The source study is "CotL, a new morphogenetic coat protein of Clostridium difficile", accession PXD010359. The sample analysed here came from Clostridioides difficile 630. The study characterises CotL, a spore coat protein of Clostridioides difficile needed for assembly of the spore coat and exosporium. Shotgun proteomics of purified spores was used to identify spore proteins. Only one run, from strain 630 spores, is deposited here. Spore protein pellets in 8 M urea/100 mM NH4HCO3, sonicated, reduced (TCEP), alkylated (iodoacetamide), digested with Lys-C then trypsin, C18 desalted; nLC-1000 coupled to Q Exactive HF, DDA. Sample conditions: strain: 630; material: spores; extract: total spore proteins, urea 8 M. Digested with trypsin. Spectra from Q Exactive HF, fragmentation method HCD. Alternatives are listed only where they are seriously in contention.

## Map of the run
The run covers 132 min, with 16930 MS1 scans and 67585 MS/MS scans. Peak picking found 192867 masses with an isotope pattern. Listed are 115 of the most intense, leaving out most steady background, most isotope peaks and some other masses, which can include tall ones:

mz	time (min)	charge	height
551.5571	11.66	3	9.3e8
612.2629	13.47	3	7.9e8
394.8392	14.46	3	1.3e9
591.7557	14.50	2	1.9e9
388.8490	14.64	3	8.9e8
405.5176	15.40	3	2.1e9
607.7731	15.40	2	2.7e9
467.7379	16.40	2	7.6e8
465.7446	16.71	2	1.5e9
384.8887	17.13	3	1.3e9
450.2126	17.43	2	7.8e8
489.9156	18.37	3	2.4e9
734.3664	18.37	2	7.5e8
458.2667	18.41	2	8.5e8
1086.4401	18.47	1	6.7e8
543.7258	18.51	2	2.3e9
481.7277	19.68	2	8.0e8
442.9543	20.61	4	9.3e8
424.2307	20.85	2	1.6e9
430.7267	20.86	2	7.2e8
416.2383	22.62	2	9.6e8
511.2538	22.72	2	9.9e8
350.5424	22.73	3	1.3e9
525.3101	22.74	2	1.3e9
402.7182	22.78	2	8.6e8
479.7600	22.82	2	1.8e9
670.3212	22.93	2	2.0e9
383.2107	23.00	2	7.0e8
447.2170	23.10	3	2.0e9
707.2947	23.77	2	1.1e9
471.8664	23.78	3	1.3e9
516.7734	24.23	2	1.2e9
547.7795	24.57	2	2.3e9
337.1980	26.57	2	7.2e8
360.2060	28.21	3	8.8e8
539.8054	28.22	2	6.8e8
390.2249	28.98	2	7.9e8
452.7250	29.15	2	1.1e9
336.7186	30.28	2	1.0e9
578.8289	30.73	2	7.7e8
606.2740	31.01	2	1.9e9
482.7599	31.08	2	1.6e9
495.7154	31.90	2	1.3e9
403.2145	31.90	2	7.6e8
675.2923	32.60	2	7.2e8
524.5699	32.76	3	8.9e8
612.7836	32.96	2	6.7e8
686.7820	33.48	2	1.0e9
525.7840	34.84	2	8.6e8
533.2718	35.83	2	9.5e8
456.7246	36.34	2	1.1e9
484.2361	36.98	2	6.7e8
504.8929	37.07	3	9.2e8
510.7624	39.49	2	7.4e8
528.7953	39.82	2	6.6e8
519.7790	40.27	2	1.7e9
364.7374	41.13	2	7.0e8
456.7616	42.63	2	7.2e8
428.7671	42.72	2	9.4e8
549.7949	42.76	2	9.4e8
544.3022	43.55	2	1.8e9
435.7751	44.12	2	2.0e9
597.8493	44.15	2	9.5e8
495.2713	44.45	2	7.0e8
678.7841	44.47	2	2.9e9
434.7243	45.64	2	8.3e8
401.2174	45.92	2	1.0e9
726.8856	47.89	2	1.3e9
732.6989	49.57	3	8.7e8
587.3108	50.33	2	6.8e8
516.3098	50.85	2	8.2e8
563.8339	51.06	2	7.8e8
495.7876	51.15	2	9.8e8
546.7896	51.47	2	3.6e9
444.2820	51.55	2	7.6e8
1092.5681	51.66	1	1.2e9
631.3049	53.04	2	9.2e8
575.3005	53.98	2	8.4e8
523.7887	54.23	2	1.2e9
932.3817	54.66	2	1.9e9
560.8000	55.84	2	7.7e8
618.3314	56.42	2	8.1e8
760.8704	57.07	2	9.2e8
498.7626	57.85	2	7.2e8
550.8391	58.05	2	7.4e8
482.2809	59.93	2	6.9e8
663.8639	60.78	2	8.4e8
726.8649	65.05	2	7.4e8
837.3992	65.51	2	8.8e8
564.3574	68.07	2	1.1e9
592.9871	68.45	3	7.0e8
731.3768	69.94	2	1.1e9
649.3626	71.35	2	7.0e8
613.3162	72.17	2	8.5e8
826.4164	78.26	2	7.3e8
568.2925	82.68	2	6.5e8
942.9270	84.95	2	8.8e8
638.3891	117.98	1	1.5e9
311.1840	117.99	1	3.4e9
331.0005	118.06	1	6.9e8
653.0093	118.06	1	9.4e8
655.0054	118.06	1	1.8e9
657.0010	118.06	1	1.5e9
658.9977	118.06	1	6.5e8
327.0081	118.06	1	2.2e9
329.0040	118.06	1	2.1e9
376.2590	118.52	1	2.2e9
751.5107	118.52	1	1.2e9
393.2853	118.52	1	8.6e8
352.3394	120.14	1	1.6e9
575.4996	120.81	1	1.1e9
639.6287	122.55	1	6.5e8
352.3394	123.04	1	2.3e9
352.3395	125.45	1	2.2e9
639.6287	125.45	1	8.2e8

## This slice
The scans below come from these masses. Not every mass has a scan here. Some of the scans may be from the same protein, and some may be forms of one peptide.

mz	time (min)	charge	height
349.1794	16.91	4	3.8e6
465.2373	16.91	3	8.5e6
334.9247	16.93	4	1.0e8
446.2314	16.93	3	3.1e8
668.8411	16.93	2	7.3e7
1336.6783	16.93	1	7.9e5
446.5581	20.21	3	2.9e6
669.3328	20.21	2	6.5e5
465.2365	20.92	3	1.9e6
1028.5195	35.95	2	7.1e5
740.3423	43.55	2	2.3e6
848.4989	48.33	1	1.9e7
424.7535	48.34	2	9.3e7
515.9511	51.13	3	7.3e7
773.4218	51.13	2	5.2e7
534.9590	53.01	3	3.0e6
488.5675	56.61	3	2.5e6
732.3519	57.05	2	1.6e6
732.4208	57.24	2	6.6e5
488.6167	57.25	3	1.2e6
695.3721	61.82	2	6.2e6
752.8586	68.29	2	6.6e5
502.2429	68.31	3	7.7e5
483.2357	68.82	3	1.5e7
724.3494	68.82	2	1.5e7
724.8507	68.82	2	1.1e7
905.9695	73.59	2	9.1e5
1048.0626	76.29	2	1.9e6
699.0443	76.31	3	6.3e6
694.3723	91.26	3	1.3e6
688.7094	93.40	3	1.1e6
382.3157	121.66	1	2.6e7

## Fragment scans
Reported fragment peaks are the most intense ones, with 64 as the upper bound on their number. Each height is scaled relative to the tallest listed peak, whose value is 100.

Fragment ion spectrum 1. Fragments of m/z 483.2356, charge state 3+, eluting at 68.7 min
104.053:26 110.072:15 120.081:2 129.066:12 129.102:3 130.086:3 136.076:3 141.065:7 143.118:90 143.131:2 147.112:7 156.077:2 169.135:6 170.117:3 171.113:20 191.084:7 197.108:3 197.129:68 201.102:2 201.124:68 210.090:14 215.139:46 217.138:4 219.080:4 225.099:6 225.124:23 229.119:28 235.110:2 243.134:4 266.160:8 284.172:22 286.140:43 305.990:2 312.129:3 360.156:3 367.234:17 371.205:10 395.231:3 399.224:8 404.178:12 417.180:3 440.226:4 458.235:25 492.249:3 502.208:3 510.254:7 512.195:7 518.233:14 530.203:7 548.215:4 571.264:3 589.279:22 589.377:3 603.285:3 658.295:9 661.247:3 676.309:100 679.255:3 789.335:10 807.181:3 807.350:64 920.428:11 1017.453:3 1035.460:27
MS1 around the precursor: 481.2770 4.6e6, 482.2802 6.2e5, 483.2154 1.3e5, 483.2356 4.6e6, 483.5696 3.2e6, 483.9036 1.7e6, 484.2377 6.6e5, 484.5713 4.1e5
Candidates, best first:
1. ELGIDLMSMSSHK, 99%
From: Cysteine desulfurase IscS (iscS2, Q18BE4)
Peak annotations:
104.053 imm M
110.072 imm H
129.102 y1-H2O
130.086 y1-NH3
143.118 int LG-CO
147.112 y1
171.113 int LG
191.084 int MS-CO
201.124 int ID-CO
215.139 a2
219.080 int MS
225.099 int SH
225.124 b2-H2O
229.119 int ID
243.134 b2
266.160 y2-H2O
284.172 y2
286.140 y5-H2O 2+
312.129 int SSH
371.205 y3
395.231 b4-H2O
399.224 int LGID
404.178 y7 2+
440.226 y4-H2O
458.235 y4
510.254 b5-H2O
518.233 y9 2+
571.264 y5-H2O
589.279 y5
603.285 y11 2+
658.295 y6-H2O
676.309 y6
789.335 y7-H2O
807.350 y7
920.428 y8
1017.453 y9-H2O
1035.460 y9

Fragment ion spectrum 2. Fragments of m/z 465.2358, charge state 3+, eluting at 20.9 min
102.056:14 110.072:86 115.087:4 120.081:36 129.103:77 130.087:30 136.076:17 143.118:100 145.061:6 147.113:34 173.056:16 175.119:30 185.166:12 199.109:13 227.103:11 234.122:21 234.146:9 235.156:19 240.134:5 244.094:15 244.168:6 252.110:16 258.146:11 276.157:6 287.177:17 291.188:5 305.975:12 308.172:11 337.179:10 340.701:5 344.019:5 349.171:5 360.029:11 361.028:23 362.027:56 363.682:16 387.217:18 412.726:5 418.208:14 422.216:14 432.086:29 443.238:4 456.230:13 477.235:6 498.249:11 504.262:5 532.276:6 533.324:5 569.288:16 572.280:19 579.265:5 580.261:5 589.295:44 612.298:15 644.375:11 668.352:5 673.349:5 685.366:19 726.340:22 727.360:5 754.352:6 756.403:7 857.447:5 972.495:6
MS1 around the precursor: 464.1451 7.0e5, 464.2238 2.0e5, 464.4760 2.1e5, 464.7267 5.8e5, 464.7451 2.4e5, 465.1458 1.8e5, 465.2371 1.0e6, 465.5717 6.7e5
Candidates, best first:
1. (cam)-LHNFVHGGAQEK, 85%
From: Cysteine desulfurase IscS (iscS2, Q18BE4)
Peak annotations:
102.056 imm E
110.072 imm H
120.081 imm F
129.103 y1-H2O
130.087 y1-NH3
143.118 a1
147.113 y1
252.110 int HN
258.146 y2-H2O
276.157 y2
308.172 b2
363.682 y7 2+
422.216 b3
498.249 int HNFV
532.276 y5
569.288 b4
589.295 y6
612.298 y11 2+
668.352 b5
972.495 y9

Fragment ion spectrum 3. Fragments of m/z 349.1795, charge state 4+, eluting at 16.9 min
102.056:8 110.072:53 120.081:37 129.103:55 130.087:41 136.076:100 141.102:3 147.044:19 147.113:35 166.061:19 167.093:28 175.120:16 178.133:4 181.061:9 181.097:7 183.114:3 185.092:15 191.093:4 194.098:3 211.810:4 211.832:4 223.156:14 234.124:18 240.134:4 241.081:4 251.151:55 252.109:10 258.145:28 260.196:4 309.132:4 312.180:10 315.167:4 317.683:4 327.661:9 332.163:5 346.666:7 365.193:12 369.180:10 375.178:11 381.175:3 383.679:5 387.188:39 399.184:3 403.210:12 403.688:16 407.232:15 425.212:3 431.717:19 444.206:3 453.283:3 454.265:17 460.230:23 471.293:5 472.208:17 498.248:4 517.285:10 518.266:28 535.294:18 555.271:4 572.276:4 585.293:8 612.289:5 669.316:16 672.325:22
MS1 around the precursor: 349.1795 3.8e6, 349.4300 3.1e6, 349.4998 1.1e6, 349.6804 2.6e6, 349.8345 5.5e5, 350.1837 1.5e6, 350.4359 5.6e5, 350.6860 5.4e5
Candidates, best first:
1. LHNFVH(cam)GGAQEK, 70%
From: Cysteine desulfurase IscS (iscS2, Q18BE4), if the peptide is right
Peak annotations:
102.056 imm E
110.072 imm H
120.081 imm F
129.103 y1-H2O
130.087 y1-NH3
147.113 y1
194.098 y3-NH3 2+
223.156 a2
251.151 b2
258.145 y2-H2O
309.132 int H(cam)GG
365.193 b3
383.679 y7-NH3 2+
387.188 y3-NH3
403.210 b6 2+
431.717 b7 2+
460.230 b8 2+
498.248 int HNFV
555.271 int NFVH(cam)
572.276 y10 2+

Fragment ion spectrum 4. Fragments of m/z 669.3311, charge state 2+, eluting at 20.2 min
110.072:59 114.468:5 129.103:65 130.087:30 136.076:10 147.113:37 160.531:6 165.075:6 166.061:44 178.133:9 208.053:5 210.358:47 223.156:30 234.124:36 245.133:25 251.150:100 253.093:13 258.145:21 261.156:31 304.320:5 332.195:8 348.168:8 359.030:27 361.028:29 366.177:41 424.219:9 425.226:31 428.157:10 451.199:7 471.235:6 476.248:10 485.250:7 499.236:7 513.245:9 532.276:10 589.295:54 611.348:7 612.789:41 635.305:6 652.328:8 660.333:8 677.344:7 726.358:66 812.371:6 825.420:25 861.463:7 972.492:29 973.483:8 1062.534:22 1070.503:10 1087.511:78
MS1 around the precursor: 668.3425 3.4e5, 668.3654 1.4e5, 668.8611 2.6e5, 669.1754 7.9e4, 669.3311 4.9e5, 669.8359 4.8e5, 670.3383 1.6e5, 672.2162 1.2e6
Compared with scan 2, this peptide measures about 56.04 Da lighter. The peaks in common include scan 2's y1, y5, y6 and y9. Shifted by that mass: that scan's b3 to 366.177, b4 to 513.245.
Candidates, best first:
1. LHN(deam)FVHGGAQEK, 99%
From: Cysteine desulfurase IscS (iscS2, Q18BE4)
Peak annotations:
110.072 imm H
129.103 y1-H2O
130.087 y1-NH3
147.113 y1
223.156 a2
251.150 b2
253.093 int HN(deam)
258.145 y2-H2O
348.168 b3-H2O
366.177 b3
485.250 a4
513.245 b4
532.276 y5
589.295 y6
612.789 y11 2+
660.333 precursor-H2O 2+
726.358 y7
825.420 y8
972.492 y9
1070.503 y10-NH3
1087.511 y10

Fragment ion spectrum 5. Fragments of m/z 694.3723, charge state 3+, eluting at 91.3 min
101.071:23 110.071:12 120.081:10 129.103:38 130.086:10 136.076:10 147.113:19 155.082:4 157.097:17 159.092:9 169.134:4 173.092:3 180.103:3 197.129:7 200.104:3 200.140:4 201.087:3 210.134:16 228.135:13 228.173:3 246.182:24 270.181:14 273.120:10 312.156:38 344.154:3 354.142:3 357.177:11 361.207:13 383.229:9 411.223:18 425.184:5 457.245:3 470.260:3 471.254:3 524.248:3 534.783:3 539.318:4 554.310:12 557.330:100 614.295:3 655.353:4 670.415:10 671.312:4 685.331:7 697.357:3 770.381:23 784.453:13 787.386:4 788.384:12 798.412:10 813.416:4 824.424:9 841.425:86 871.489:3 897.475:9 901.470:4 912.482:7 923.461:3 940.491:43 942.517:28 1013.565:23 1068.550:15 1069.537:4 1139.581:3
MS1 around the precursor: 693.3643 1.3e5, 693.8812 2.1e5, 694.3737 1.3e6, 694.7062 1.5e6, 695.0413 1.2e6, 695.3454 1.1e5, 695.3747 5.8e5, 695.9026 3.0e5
Candidates, best first:
1. (carb)-ILFHTDAVQATGNIPVDVK, 90%
From: Cysteine desulfurase IscS (iscS2, Q18BE4)
Peak annotations:
101.071 imm Q
110.071 imm H
120.081 imm F
129.103 a1
130.086 y1-NH3
147.113 y1
155.082 int AT-H2O
157.097 b1
169.134 int PV-CO
173.092 int AT
197.129 int PV
200.104 int QA
200.140 int VQ-CO
228.135 int VQ
228.173 y2-H2O
246.182 y2
270.181 b2
273.120 int TGN
312.156 int PVD
344.154 int ATGN
354.142 int HTD
361.207 y3
411.223 int PVDV
534.783 b9 2+
539.318 y5-H2O
554.310 b4
557.330 y5
655.353 b5
670.415 y6
697.357 b13-H2O 2+
770.381 b6
784.453 y7
824.424 y16-NH3 2+
841.425 b7
897.475 y17-H2O 2+
940.491 b8
942.517 y9
1013.565 y10
1068.550 b9
1139.581 b10

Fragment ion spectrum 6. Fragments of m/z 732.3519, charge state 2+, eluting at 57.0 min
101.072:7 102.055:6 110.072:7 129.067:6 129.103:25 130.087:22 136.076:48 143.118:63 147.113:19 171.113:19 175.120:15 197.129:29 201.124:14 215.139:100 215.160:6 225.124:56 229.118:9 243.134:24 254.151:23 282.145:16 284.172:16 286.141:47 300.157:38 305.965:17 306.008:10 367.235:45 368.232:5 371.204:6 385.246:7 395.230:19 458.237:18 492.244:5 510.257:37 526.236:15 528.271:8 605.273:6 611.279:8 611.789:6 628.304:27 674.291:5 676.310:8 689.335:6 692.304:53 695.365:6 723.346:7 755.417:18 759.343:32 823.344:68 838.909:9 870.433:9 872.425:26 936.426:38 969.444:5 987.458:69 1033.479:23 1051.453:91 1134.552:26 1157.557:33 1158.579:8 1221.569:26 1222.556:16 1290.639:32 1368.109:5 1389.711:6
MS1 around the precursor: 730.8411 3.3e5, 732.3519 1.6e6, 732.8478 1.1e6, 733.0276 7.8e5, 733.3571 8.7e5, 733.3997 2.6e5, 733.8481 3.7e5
Against scan 1, the neutral mass is about 16.00 Da heavier. Recurring here: that scan's b2, y1, y2, y3 and y4. Moved by the same mass: that scan's y5 to 605.273, y6 to 692.304, y7 to 823.344, y8 to 936.426, y9 to 1051.453.
Candidates, best first:
1. ELGIDLMSM(ox)SSHK, 90%
From: Cysteine desulfurase IscS (iscS2, Q18BE4)
Peak annotations:
102.055 a1
110.072 imm H
129.103 y1-H2O
130.087 y1-NH3
143.118 int LG-CO
147.113 y1
171.113 int LG
201.124 int ID-CO
215.139 a2
225.124 b2-H2O
229.118 int ID
243.134 b2
282.145 b3-H2O
284.172 y2
286.141 int GID
300.157 b3
371.204 y3
395.230 b4-H2O
458.237 y4
510.257 b5-H2O
526.236 y9 2+
528.271 b5
605.273 y5
611.279 y11 2+
628.304 y6-CH4SO
674.291 y6-H2O
692.304 y6
723.346 precursor-H2O 2+
759.343 y7-CH4SO
823.344 y7
872.425 y8-CH4SO
936.426 y8
987.458 y9-CH4SO
1051.453 y9
1157.557 y11-CH4SO
1221.569 y11

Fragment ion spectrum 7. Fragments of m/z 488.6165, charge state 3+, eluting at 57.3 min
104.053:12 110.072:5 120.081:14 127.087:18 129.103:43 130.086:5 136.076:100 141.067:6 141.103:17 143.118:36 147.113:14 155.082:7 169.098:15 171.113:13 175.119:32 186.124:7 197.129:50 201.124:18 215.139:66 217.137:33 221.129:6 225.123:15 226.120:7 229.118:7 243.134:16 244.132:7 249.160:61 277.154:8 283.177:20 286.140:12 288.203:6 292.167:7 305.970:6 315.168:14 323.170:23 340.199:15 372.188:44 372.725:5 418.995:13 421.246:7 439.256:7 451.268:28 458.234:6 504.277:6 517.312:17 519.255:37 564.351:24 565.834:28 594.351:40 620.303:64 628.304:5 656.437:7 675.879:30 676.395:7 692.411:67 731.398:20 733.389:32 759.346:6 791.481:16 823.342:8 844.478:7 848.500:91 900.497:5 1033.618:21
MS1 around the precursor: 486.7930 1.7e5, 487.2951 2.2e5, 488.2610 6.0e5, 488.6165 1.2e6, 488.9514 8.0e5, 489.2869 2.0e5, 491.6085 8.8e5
Candidates, best first:
1. IYGPK(cam)GVGALYIR, 90%
From: Cysteine desulfurase IscS (iscS2, Q18BE4)
Peak annotations:
127.087 int GP-CO
136.076 imm Y
155.082 int GP
175.119 y1
249.160 a2
277.154 b2
283.177 int PK(cam)
288.203 y2
340.199 int GPK(cam)
451.268 y3
517.312 y9 2+
564.351 y4
565.834 y10 2+
594.351 y11 2+
675.879 y12 2+
692.411 y6
791.481 y7
848.500 y8
900.497 b9
1033.618 y9

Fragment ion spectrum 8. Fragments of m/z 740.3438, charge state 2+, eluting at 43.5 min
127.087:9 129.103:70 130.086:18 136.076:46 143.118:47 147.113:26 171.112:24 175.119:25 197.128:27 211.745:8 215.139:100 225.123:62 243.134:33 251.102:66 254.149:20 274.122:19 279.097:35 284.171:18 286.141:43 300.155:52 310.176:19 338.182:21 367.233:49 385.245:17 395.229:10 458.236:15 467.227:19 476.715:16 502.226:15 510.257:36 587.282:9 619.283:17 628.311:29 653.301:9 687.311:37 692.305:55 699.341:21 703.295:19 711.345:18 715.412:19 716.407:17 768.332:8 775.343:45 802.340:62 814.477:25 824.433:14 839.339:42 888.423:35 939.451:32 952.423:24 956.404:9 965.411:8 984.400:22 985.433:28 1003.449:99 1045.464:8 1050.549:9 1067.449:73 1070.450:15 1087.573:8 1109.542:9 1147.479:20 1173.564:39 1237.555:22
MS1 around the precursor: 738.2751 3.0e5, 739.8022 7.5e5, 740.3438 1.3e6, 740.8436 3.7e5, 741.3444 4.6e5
Against scan 6, this peptide measures about 15.98 Da heavier. The peaks in common include that scan's b2, b3, y1, y2, y4 and y6. Moved by the same mass, divided by the ion's charge: scan 6's y7 to 839.339, y8 to 952.423, y9 to 1067.449, y11 to 1237.555, y11 2+ to 619.283.
Candidates, best first:
1. ELGIDLM(ox)SM(ox)SSHK, 99%
From: Cysteine desulfurase IscS (iscS2, Q18BE4)
Peak annotations:
129.103 y1-H2O
130.086 y1-NH3
147.113 y1
215.139 a2
225.123 b2-H2O
243.134 b2
284.171 y2
286.141 int GID
300.155 b3
395.229 b4-H2O
458.236 y4
476.715 y8 2+
510.257 b5-H2O
587.282 y11-CH4SO 2+
619.283 y11 2+
692.305 y6
775.343 y7-CH4SO
839.339 y7
888.423 y8-CH4SO
952.423 y8
1003.449 y9-CH4SO
1067.449 y9
1173.564 y11-CH4SO
1237.555 y11

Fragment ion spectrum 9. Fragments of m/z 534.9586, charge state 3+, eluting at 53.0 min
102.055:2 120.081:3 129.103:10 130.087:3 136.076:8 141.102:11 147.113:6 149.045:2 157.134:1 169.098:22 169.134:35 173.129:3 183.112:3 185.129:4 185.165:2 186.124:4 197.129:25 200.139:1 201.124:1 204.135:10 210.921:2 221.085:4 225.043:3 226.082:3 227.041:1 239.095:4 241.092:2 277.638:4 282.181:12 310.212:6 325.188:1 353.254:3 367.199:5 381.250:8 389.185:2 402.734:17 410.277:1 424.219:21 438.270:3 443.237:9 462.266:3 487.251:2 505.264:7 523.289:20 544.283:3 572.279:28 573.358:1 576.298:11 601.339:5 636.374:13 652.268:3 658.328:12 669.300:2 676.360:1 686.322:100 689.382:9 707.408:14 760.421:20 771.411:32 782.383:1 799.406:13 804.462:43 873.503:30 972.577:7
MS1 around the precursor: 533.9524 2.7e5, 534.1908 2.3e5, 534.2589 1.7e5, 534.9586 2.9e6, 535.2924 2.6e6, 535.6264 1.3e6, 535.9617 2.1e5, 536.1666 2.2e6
Candidates, best first:
1. (cam)-RAGTENIPAIVGYGK, 65%
From: Cysteine desulfurase IscS (iscS2, Q18BE4), if the peptide is right
Peak annotations:
102.055 imm E
129.103 y1-H2O
130.087 y1-NH3
136.076 imm Y
141.102 int PA-CO
147.113 y1
157.134 int AI-CO
169.098 int PA
185.129 int AI
186.124 y2-H2O
204.135 y2
277.638 b5-H2O 2+
282.181 int IPA
325.188 int NIP
367.199 y3
381.250 int PAIV
402.734 y8 2+
424.219 y4
438.270 int PAIVG
443.237 b4
523.289 y5
544.283 a5
572.279 b5
601.339 int PAIVGY
636.374 y6
658.328 a6
669.300 b6-NH3
686.322 b6
707.408 y7
771.411 a7
782.383 b7-NH3
799.406 b7
804.462 y8

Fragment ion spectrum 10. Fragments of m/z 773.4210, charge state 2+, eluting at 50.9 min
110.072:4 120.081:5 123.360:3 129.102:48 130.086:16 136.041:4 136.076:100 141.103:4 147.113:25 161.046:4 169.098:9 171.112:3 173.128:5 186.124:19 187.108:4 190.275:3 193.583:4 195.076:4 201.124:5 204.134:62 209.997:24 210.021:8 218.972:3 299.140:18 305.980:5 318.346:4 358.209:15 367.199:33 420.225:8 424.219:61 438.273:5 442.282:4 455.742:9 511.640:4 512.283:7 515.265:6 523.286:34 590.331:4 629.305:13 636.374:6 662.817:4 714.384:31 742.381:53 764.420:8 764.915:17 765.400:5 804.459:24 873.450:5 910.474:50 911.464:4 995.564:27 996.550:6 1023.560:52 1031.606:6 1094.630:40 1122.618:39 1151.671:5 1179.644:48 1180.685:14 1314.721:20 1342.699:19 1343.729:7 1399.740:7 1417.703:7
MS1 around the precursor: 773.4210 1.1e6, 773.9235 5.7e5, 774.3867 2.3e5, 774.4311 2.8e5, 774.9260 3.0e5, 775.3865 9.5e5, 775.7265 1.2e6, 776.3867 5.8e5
Candidates, best first:
1. RAGTENIPAIVGYGK, 99%
From: Cysteine desulfurase IscS (iscS2, Q18BE4)
Peak annotations:
129.102 y1-H2O
130.086 y1-NH3
136.076 imm Y
141.103 int PA-CO
147.113 y1
169.098 int PA
186.124 y2-H2O
187.108 y2-NH3
204.134 y2
367.199 y3
420.225 b8 2+
424.219 y4
438.273 int PAIVG
455.742 b9 2+
512.283 b10 2+
515.265 b5
523.286 y5
590.331 b12 2+
629.305 b6
636.374 y6
742.381 b7
764.420 precursor-H2O 2+
764.915 precursor-NH3 2+
804.459 y8
910.474 b9
995.564 a10
1023.560 b10
1031.606 y10
1094.630 a11
1122.618 b11
1179.644 b12
1314.721 a13
1342.699 b13
1399.740 b14

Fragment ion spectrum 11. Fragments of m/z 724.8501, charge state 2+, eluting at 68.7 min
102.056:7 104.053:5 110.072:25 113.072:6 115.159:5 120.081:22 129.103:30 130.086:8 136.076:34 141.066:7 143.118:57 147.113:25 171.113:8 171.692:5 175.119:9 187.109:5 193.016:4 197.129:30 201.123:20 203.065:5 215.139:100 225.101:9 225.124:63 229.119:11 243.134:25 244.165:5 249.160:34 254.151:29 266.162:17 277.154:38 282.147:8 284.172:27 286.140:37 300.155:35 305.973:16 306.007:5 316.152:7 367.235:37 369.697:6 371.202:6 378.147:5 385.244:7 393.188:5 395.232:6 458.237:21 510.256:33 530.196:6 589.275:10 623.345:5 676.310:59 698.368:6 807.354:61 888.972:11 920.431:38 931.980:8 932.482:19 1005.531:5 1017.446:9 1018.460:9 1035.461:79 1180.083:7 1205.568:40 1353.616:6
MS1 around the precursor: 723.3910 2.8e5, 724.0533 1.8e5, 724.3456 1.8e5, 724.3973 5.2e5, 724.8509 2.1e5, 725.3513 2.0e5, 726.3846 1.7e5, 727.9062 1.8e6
Candidates, best first:
1. ELGIDLMSMSSHK with an M+1 precursor, 99%
From: Cysteine desulfurase IscS (iscS2, Q18BE4)
Peak annotations:
102.056 a1
104.053 imm M
110.072 imm H
129.103 y1-H2O
130.086 y1-NH3
143.118 int LG-CO
147.113 y1
171.113 int LG
201.123 int ID-CO
215.139 a2
225.124 b2-H2O
229.119 int ID
243.134 b2
266.162 y2-H2O
282.147 b3-H2O
284.172 y2
286.140 int GID
300.155 b3
371.202 y3
395.232 b4-H2O
458.237 y4
510.256 b5-H2O
589.275 y5
623.345 b6-H2O
676.310 y6
807.354 y7
920.431 y8
1017.446 y9-H2O
1035.461 y9
1205.568 y11

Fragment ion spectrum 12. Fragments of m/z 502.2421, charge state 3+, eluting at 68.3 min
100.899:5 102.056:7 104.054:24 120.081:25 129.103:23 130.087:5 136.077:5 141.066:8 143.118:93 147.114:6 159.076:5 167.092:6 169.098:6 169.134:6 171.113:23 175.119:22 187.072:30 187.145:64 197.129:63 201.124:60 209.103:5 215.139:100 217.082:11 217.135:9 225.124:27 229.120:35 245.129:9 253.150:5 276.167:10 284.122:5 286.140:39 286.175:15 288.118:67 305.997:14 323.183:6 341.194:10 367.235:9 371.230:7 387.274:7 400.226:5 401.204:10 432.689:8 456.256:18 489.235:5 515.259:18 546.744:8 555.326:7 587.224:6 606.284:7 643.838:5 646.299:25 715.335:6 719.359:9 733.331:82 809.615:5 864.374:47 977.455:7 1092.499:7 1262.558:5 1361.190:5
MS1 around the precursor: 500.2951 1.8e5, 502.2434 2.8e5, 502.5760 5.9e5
Against scan 1, this peptide measures about 57.02 Da heavier. Shared peaks include that scan's y1. Moved by the same mass: scan 1's y2 to 341.194, y4 to 515.259, y5 to 646.299, y6 to 733.331, y7 to 864.374.
Candidates, best first:
1. ELGIDLMSMSSH(cam)K, 90%
From: Cysteine desulfurase IscS (iscS2, Q18BE4)
Peak annotations:
102.056 a1
104.054 imm M
129.103 y1-H2O
130.087 y1-NH3
147.114 y1
215.139 a2
225.124 b2-H2O
286.140 int GID
323.183 y2-H2O
341.194 y2
432.689 y7 2+
489.235 y8 2+
515.259 y4
546.744 y9 2+
646.299 y5
733.331 y6
864.374 y7
977.455 y8

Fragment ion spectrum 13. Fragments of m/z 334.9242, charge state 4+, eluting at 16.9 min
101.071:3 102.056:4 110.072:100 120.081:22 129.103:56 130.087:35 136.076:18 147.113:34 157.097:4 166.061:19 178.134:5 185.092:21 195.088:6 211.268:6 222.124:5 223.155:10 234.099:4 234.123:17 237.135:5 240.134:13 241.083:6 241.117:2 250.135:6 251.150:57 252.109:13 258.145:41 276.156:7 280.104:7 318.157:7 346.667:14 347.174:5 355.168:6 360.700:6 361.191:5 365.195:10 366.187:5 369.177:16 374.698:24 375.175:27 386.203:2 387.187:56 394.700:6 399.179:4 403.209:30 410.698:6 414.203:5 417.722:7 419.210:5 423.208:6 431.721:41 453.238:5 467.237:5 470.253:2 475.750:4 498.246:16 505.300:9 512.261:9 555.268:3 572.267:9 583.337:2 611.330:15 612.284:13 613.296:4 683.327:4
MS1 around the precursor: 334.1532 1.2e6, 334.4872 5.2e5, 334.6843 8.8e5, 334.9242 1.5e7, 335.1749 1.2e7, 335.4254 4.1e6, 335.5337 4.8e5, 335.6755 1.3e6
Against scan 2, the neutral mass is about 57.02 Da lighter. Shared peaks include scan 2's y1 and y2. Shifted by that mass: scan 2's b2 to 251.150, b3 to 365.195, b4 to 512.261, b5 to 611.330.
Candidates, best first:
1. LHNFVHGGAQEK, 99%
From: Cysteine desulfurase IscS (iscS2, Q18BE4)
Peak annotations:
101.071 imm Q
102.056 imm E
110.072 imm H
120.081 imm F
129.103 y1-H2O
130.087 y1-NH3
147.113 y1
195.088 int HG
223.155 a2
237.135 int VH
250.135 b6 3+
251.150 b2
252.109 int HN
258.145 y2-H2O
276.156 y2
355.168 y7-NH3 2+
365.195 b3
366.187 b6-NH3 2+
374.698 b6 2+
386.203 y3-H2O
387.187 y3-NH3
394.700 b7-NH3 2+
399.179 int HNF
403.209 b7 2+
423.208 b8-NH3 2+
431.721 b8 2+
467.237 b9 2+
498.246 int HNFV
512.261 b4
572.267 y6-NH3
583.337 a5
611.330 b5

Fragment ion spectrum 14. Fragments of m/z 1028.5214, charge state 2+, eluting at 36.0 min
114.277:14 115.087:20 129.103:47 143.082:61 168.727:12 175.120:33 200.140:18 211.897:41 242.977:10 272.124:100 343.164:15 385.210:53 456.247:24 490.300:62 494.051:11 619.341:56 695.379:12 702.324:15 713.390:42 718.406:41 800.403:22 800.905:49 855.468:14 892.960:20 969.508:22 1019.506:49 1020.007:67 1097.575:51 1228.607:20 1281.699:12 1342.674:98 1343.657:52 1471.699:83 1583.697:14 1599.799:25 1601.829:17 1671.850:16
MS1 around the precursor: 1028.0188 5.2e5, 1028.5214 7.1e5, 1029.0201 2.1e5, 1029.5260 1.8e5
Candidates, best first:
1. AAELAKENMQNHVETLTR with an M+1 precursor, 99%
From: Cysteine desulfurase IscS (iscS2, Q18BE4)
Peak annotations:
115.087 a2
143.082 b2
175.120 y1
200.140 int AK
272.124 b3
385.210 b4
456.247 b5
490.300 y4
619.341 y5
695.379 b7-H2O
713.390 b7
718.406 y6
800.403 y13 2+
800.905 y13 2+ isotope
855.468 y7
969.508 y8
1019.506 precursor-NH3 2+
1020.007 precursor-NH3 2+ isotope
1097.575 y9
1228.607 y10
1342.674 y11
1471.699 y12
1599.799 y13

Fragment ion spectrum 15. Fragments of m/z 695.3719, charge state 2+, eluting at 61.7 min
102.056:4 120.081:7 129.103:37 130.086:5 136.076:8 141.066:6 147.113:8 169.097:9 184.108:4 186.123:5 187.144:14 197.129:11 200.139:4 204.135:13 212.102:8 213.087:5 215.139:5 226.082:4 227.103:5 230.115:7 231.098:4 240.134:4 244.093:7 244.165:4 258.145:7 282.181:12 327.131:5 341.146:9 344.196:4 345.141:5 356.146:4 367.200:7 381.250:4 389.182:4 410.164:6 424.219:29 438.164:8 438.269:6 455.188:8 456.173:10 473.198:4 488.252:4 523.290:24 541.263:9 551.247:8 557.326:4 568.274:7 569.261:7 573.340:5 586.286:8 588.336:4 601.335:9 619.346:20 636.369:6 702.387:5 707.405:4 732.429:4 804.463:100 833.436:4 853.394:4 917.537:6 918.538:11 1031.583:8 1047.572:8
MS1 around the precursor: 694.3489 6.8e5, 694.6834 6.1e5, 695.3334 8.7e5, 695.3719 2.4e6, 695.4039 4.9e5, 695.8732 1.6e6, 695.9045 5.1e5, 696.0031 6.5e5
Against scan 10, this peptide measures about 156.10 Da lighter. Recurring here: that scan's y1, y2, y3, y4, y5, y6, y8 and y10. Shifted by that mass: that scan's b6 to 473.198 (b5 here), b7 to 586.286 (b6 here).
Candidates, best first:
1. AGTENIPAIVGYGK, 99%
From: Cysteine desulfurase IscS (iscS2, Q18BE4)
Peak annotations:
102.056 imm E
129.103 y1-H2O
130.086 y1-NH3
136.076 imm Y
147.113 y1
169.097 int PA
186.123 y2-H2O
204.135 y2
212.102 b3-H2O
213.087 int TE-H2O
226.082 int EN-H2O
230.115 b3
231.098 int TE
244.093 int EN
282.181 int IPA
327.131 int TEN-H2O
341.146 b4-H2O
345.141 int TEN
367.200 y3
381.250 int PAIV
424.219 y4
438.269 int PAIVG
455.188 b5-H2O
456.173 b5-NH3
473.198 b5
523.290 y5
568.274 b6-H2O
569.261 b6-NH3
586.286 b6
601.335 int PAIVGY
619.346 y6-NH3
636.369 y6
707.405 y7
804.463 y8
917.537 y9
1031.583 y10

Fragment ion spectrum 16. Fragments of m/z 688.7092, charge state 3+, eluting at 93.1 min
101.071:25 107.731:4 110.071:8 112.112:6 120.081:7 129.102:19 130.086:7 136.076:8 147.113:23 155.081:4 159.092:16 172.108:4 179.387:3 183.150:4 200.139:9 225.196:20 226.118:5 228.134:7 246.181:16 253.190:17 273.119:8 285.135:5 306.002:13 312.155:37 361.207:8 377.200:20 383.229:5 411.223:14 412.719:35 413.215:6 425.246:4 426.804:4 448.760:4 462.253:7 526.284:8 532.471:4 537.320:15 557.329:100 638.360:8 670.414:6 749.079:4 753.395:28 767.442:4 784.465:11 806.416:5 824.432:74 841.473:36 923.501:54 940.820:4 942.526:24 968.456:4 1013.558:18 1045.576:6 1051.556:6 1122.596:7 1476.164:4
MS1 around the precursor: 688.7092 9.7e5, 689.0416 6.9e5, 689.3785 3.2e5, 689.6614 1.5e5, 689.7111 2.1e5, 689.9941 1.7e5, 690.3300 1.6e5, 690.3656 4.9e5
Relative to scan 5, this peptide measures about 16.99 Da lighter. Recurring here: that scan's y1, y2, y3, y5, y6, y7, y9 and y10. Moved by the same mass: scan 5's b2 to 253.190, b4 to 537.320, b5 to 638.360, b6 to 753.395, b7 to 824.432.
Candidates, best first:
1. (+26)-ILFHTDAVQATGNIPVDVK, 85%
From: Cysteine desulfurase IscS (iscS2, Q18BE4)
Peak annotations:
101.071 imm Q
110.071 imm H
112.112 a1
120.081 imm F
129.102 y1-H2O
130.086 y1-NH3
147.113 y1
200.139 int VQ-CO
225.196 a2
228.134 int VQ
246.181 y2
253.190 b2
273.119 int TGN
285.135 int FH
312.155 int PVD
361.207 y3
377.200 b6 2+
411.223 int PVDV
412.719 b7 2+
462.253 b8 2+
526.284 b9 2+
537.320 b4
557.329 y5
638.360 b5
670.414 y6
753.395 b6
767.442 y7-NH3
784.465 y7
806.416 b7-H2O
824.432 b7
841.473 y8
923.501 b8
942.526 y9
1013.558 y10
1051.556 b9
1122.596 b10

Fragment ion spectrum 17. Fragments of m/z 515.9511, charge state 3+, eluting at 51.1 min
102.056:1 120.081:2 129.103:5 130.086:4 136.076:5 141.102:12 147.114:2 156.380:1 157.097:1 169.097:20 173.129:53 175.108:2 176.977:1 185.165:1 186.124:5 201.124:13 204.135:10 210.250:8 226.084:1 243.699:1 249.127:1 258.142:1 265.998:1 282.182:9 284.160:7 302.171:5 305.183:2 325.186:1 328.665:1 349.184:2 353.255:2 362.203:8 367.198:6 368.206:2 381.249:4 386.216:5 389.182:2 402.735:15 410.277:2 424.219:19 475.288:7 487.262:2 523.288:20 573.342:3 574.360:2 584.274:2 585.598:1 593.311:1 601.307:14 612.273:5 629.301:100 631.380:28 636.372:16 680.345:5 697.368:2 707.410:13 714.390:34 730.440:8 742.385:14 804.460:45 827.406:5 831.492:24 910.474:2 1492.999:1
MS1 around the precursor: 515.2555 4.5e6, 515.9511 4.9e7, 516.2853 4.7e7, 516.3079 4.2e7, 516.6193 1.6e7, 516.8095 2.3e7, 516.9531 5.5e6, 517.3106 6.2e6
The same neutral mass as scan 10, in a different charge state and at about the same time. Shared peaks include scan 10's b9, y1, y2, y3, y4, y5, y6 and y8.
Candidates, best first:
1. RAGTENIPAIVGYGK, 99%
From: Cysteine desulfurase IscS (iscS2, Q18BE4)
Peak annotations:
102.056 imm E
129.103 y1-H2O
130.086 y1-NH3
136.076 imm Y
141.102 int PA-CO
147.114 y1
157.097 int VG
169.097 int PA
186.124 y2-H2O
204.135 y2
249.127 b5-H2O 2+
282.182 int IPA
325.186 int NIP
349.184 y3-H2O
367.198 y3
368.206 b4-H2O
381.249 int PAIV
386.216 b4
402.735 y8 2+
424.219 y4
523.288 y5
601.307 a6
612.273 b6-NH3
629.301 b6
636.372 y6
707.410 y7
714.390 a7
742.385 b7
804.460 y8
910.474 b9
Probably co-isolated: SITVGVIGTGK, 2+, precursor 516.31. Ions: b2 201.124, b3 302.171, y3 305.183, y4 362.203, y5 475.288, y6 574.360, y7 631.380, y9 831.492

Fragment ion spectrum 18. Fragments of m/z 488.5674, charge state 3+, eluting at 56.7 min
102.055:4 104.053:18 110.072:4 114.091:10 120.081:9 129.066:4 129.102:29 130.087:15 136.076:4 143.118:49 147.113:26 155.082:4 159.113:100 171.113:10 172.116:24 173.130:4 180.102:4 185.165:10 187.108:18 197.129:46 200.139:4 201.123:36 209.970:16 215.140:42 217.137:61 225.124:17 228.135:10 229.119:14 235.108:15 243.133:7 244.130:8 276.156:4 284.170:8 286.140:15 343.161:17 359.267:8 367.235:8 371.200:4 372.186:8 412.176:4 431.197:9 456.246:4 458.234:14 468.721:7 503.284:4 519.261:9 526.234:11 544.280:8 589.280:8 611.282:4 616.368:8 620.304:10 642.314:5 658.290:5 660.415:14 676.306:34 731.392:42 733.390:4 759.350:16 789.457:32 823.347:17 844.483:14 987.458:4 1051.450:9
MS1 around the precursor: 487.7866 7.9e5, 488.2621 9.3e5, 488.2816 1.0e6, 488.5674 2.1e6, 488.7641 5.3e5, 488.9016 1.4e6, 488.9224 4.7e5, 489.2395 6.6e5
The same neutral mass as scan 6, at another charge and at about the same time. A modification may sit on another residue here, which would move the fragments between the two sites. Shared peaks include that scan's y1, y2, y3, y4, y7, y9, y9 2+ and y11 2+.
Candidates, best first:
1. ELGIDLM(ox)SMSSHK, 99%
From: Cysteine desulfurase IscS (iscS2, Q18BE4)
Peak annotations:
102.055 a1
104.053 imm M
110.072 imm H
129.102 y1-H2O
130.087 y1-NH3
147.113 y1
215.140 a2
225.124 b2-H2O
243.133 b2
284.170 y2
286.140 y5-H2O 2+
371.200 y3
412.176 y7 2+
458.234 y4
468.721 y8 2+
526.234 y9 2+
589.280 y5
611.282 y11 2+
658.290 y6-H2O
676.306 y6
823.347 y7
987.458 y9-CH4SO
1051.450 y9

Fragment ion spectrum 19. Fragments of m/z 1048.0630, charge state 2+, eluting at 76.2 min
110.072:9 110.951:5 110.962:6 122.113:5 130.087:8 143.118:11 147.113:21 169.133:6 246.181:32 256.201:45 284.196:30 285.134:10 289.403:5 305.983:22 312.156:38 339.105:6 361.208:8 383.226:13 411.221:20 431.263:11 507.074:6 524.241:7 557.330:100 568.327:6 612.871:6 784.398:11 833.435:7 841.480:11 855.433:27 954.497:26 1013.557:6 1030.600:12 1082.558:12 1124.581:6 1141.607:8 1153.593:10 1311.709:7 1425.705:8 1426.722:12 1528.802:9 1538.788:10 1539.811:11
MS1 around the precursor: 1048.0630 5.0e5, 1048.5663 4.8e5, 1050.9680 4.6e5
Against scan 5, the neutral mass is about 14.02 Da heavier. The peaks in common include that scan's y1, y2, y3, y5 and y10. Shifted by that mass: scan 5's b2 to 284.196, b4 to 568.327, b6 to 784.398, b7 to 855.433, b8 to 954.497.
Candidates, best first:
1. (cam)-ILFHTDAVQATGNIPVDVK, 65%
From: Cysteine desulfurase IscS (iscS2, Q18BE4), if the peptide is right
Peak annotations:
110.072 imm H
130.087 y1-NH3
143.118 a1
147.113 y1
246.181 y2
256.201 a2
284.196 b2
285.134 int FH
312.156 int PVD
361.208 y3
411.221 int PVDV
431.263 b3
557.330 y5
568.327 b4
784.398 b6
841.480 y8
855.433 b7
954.497 b8
1013.557 y10
1082.558 b9
1124.581 y11-NH3
1141.607 y11
1153.593 b10
1311.709 y13
1425.705 b13
1538.788 b14

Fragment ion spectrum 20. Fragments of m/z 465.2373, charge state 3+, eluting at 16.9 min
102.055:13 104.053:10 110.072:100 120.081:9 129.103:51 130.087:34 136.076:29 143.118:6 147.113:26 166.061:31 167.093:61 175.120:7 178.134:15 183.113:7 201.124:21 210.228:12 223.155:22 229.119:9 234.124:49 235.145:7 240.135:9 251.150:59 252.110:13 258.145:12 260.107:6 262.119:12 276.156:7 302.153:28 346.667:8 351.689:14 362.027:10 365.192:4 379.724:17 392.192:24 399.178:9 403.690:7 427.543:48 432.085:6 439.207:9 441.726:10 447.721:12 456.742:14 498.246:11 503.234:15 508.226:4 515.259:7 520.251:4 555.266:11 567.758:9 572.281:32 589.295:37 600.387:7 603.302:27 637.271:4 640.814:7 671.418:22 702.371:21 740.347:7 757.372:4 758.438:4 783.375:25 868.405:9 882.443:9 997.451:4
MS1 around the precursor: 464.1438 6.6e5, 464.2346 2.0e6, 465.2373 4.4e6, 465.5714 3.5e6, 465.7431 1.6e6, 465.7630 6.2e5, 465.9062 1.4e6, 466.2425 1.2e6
The same precursor as scan 2, but 4 min earlier. A modification may sit on another residue here, which would move the fragments between the two sites. Recurring here: scan 2's y1, y2 and y6.
Candidates, best first:
1. LHNFVH(cam)GGAQEK, 75%
From: Cysteine desulfurase IscS (iscS2, Q18BE4), if the peptide is right
Peak annotations:
102.055 imm E
110.072 imm H
120.081 imm F
129.103 y1-H2O
130.087 y1-NH3
147.113 y1
223.155 a2
251.150 b2
258.145 y2-H2O
276.156 y2
365.192 b3
392.192 y7 2+
399.178 int HNF
427.543 y11 3+
441.726 y8 2+
498.246 int HNFV
515.259 y9 2+
555.266 int NFVH(cam)
572.281 y10 2+
589.295 y6
640.814 y11 2+
783.375 y7
882.443 y8

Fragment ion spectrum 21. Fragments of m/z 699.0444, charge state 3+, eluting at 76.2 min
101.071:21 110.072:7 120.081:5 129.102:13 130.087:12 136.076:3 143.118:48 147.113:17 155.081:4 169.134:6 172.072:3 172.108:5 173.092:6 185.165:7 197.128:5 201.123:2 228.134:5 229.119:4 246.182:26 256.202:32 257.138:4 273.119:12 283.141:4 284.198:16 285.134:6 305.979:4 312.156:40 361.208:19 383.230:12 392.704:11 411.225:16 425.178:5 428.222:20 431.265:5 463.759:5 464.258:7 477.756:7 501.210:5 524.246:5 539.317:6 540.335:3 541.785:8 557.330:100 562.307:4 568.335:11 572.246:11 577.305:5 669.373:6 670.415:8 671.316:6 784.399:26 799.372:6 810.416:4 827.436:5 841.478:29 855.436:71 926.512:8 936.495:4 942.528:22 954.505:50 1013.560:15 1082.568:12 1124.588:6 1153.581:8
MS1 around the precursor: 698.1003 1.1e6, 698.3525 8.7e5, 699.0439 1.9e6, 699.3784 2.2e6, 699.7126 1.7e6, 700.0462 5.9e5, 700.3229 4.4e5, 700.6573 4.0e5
Compared with scan 5, the neutral mass is about 14.02 Da heavier. Recurring here: scan 5's y1, y2, y3, y5, y6, y9 and y10. Shifted by that mass: that scan's b2 to 284.198, b5 to 669.373, b6 to 784.399, b7 to 855.436, b8 to 954.505.
Candidates, best first:
1. (cam)-ILFHTDAVQATGNIPVDVK, 70%
From: Cysteine desulfurase IscS (iscS2, Q18BE4), if the peptide is right
Peak annotations:
101.071 imm Q
110.072 imm H
120.081 imm F
129.102 y1-H2O
130.087 y1-NH3
143.118 a1
147.113 y1
155.081 int AT-H2O
169.134 int PV-CO
172.072 int GN
173.092 int AT
197.128 int PV
228.134 int VQ
246.182 y2
256.202 a2
257.138 int FH-CO
273.119 int TGN
284.198 b2
285.134 int FH
312.156 int PVD
361.208 y3
392.704 b6 2+
411.225 int PVDV
425.178 int HTDA
428.222 b7 2+
431.265 b3
477.756 b8 2+
501.210 int FHTD
539.317 y5-H2O
541.785 b9 2+
557.330 y5
562.307 y11-H2O 2+
577.305 b10 2+
669.373 b5
670.415 y6
784.399 b6
827.436 a7
841.478 y8
855.436 b7
926.512 a8
936.495 b8-H2O
942.528 y9
954.505 b8
1013.560 y10
1082.568 b9
1124.588 y11-NH3

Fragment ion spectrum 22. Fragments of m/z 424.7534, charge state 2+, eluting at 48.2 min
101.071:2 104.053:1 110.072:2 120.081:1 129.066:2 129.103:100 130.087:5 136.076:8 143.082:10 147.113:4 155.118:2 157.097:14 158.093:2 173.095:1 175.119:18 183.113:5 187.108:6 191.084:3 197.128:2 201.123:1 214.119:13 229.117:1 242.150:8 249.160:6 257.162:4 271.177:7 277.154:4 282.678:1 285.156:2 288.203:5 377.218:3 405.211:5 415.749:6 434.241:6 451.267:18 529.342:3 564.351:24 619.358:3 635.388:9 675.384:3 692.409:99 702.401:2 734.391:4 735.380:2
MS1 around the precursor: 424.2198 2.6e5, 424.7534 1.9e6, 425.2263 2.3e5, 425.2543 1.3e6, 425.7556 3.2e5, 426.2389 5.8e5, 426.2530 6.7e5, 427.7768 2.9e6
Compared with scan 7, this peptide measures about 615.34 Da lighter. Recurring here: scan 7's y1, y2, y3, y4 and y6. Shifted by that mass: that scan's b9 to 285.156 (b4 here).
Candidates, best first:
1. GVGALYIR, 99%
From: Cysteine desulfurase IscS (iscS2, Q18BE4)
Peak annotations:
101.071 int GA-CO
129.066 int GA
129.103 a2
136.076 imm Y
157.097 b2
158.093 y1-NH3
175.119 y1
214.119 b3
242.150 int GAL
249.160 int LY-CO
257.162 a4
271.177 y2-NH3
277.154 int LY
282.678 y4 2+
285.156 b4
288.203 y2
405.211 int GALY
415.749 precursor-H2O 2+
434.241 y3-NH3
451.267 y3
564.351 y4
635.388 y5
675.384 y6-NH3
692.409 y6

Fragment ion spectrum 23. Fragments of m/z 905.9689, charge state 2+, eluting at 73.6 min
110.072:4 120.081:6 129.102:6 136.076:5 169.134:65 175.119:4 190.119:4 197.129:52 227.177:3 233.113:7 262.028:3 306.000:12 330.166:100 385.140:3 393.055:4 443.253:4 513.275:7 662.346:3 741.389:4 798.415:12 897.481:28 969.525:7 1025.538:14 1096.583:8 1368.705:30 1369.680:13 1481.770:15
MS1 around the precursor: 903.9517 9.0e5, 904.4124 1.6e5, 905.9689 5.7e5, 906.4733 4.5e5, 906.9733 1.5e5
Candidates, best first:
1. ILFHTDAVQATGNIPVD, 99%
From: Cysteine desulfurase IscS (iscS2, Q18BE4)
Peak annotations:
110.072 imm H
120.081 imm F
169.134 int PV-CO
197.129 int PV
227.177 b2
233.113 y2
330.166 y3
443.253 y4
513.275 b9 2+
741.389 b14 2+
798.415 b7
897.481 b8
1025.538 b9
1096.583 b10
1368.705 b13
1481.770 b14

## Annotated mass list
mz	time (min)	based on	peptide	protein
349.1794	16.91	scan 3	LHNFVH(cam)GGAQEK (uncertain)	iscS2, if the peptide is right
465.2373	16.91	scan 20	LHNFVH(cam)GGAQEK (uncertain)	iscS2, if the peptide is right
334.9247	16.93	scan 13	LHNFVHGGAQEK	iscS2
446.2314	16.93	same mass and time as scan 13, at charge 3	LHNFVHGGAQEK	iscS2
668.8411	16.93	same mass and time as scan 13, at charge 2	LHNFVHGGAQEK	iscS2
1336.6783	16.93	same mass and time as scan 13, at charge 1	LHNFVHGGAQEK	iscS2
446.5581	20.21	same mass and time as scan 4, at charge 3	LHN(deam)FVHGGAQEK	iscS2
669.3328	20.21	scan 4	LHN(deam)FVHGGAQEK	iscS2
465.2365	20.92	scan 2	(cam)-LHNFVHGGAQEK	iscS2
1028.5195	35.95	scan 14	AAELAKENMQNHVETLTR with an M+1 precursor	iscS2
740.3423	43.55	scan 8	ELGIDLM(ox)SM(ox)SSHK	iscS2
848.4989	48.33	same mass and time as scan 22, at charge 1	GVGALYIR	iscS2
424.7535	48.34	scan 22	GVGALYIR	iscS2
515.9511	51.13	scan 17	RAGTENIPAIVGYGK	iscS2
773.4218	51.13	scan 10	RAGTENIPAIVGYGK	iscS2
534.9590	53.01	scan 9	(cam)-RAGTENIPAIVGYGK (uncertain)	iscS2, if the peptide is right
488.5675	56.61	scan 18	ELGIDLM(ox)SMSSHK	iscS2
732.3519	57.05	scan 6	ELGIDLMSM(ox)SSHK	iscS2
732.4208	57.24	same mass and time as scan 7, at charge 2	IYGPK(cam)GVGALYIR	iscS2
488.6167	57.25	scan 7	IYGPK(cam)GVGALYIR	iscS2
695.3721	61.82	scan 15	AGTENIPAIVGYGK	iscS2
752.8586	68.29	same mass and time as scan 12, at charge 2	ELGIDLMSMSSH(cam)K	iscS2
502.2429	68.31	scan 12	ELGIDLMSMSSH(cam)K	iscS2
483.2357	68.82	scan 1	ELGIDLMSMSSHK	iscS2
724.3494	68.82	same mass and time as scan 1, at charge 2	ELGIDLMSMSSHK	iscS2
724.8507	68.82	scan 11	ELGIDLMSMSSHK with an M+1 precursor	iscS2
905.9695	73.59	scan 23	ILFHTDAVQATGNIPVD	iscS2
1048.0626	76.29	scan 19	(cam)-ILFHTDAVQATGNIPVDVK (uncertain)	iscS2, if the peptide is right
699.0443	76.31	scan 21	(cam)-ILFHTDAVQATGNIPVDVK (uncertain)	iscS2, if the peptide is right
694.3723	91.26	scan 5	(carb)-ILFHTDAVQATGNIPVDVK	iscS2
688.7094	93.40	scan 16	(+26)-ILFHTDAVQATGNIPVDVK	iscS2
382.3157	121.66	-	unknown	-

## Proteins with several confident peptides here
- Scans 1, 2, 4, 5, 6, 7, 8, 10, 11, 12, 13, 14, 15, 16, 17, 18, 22 and 23: 9 peptides of Cysteine desulfurase IscS (iscS2, Q18BE4). These scans cover residues 174-218, 223-234 and 237-269 of its 397 residues. Scans 3, 9, 19, 20 and 21 may belong here too.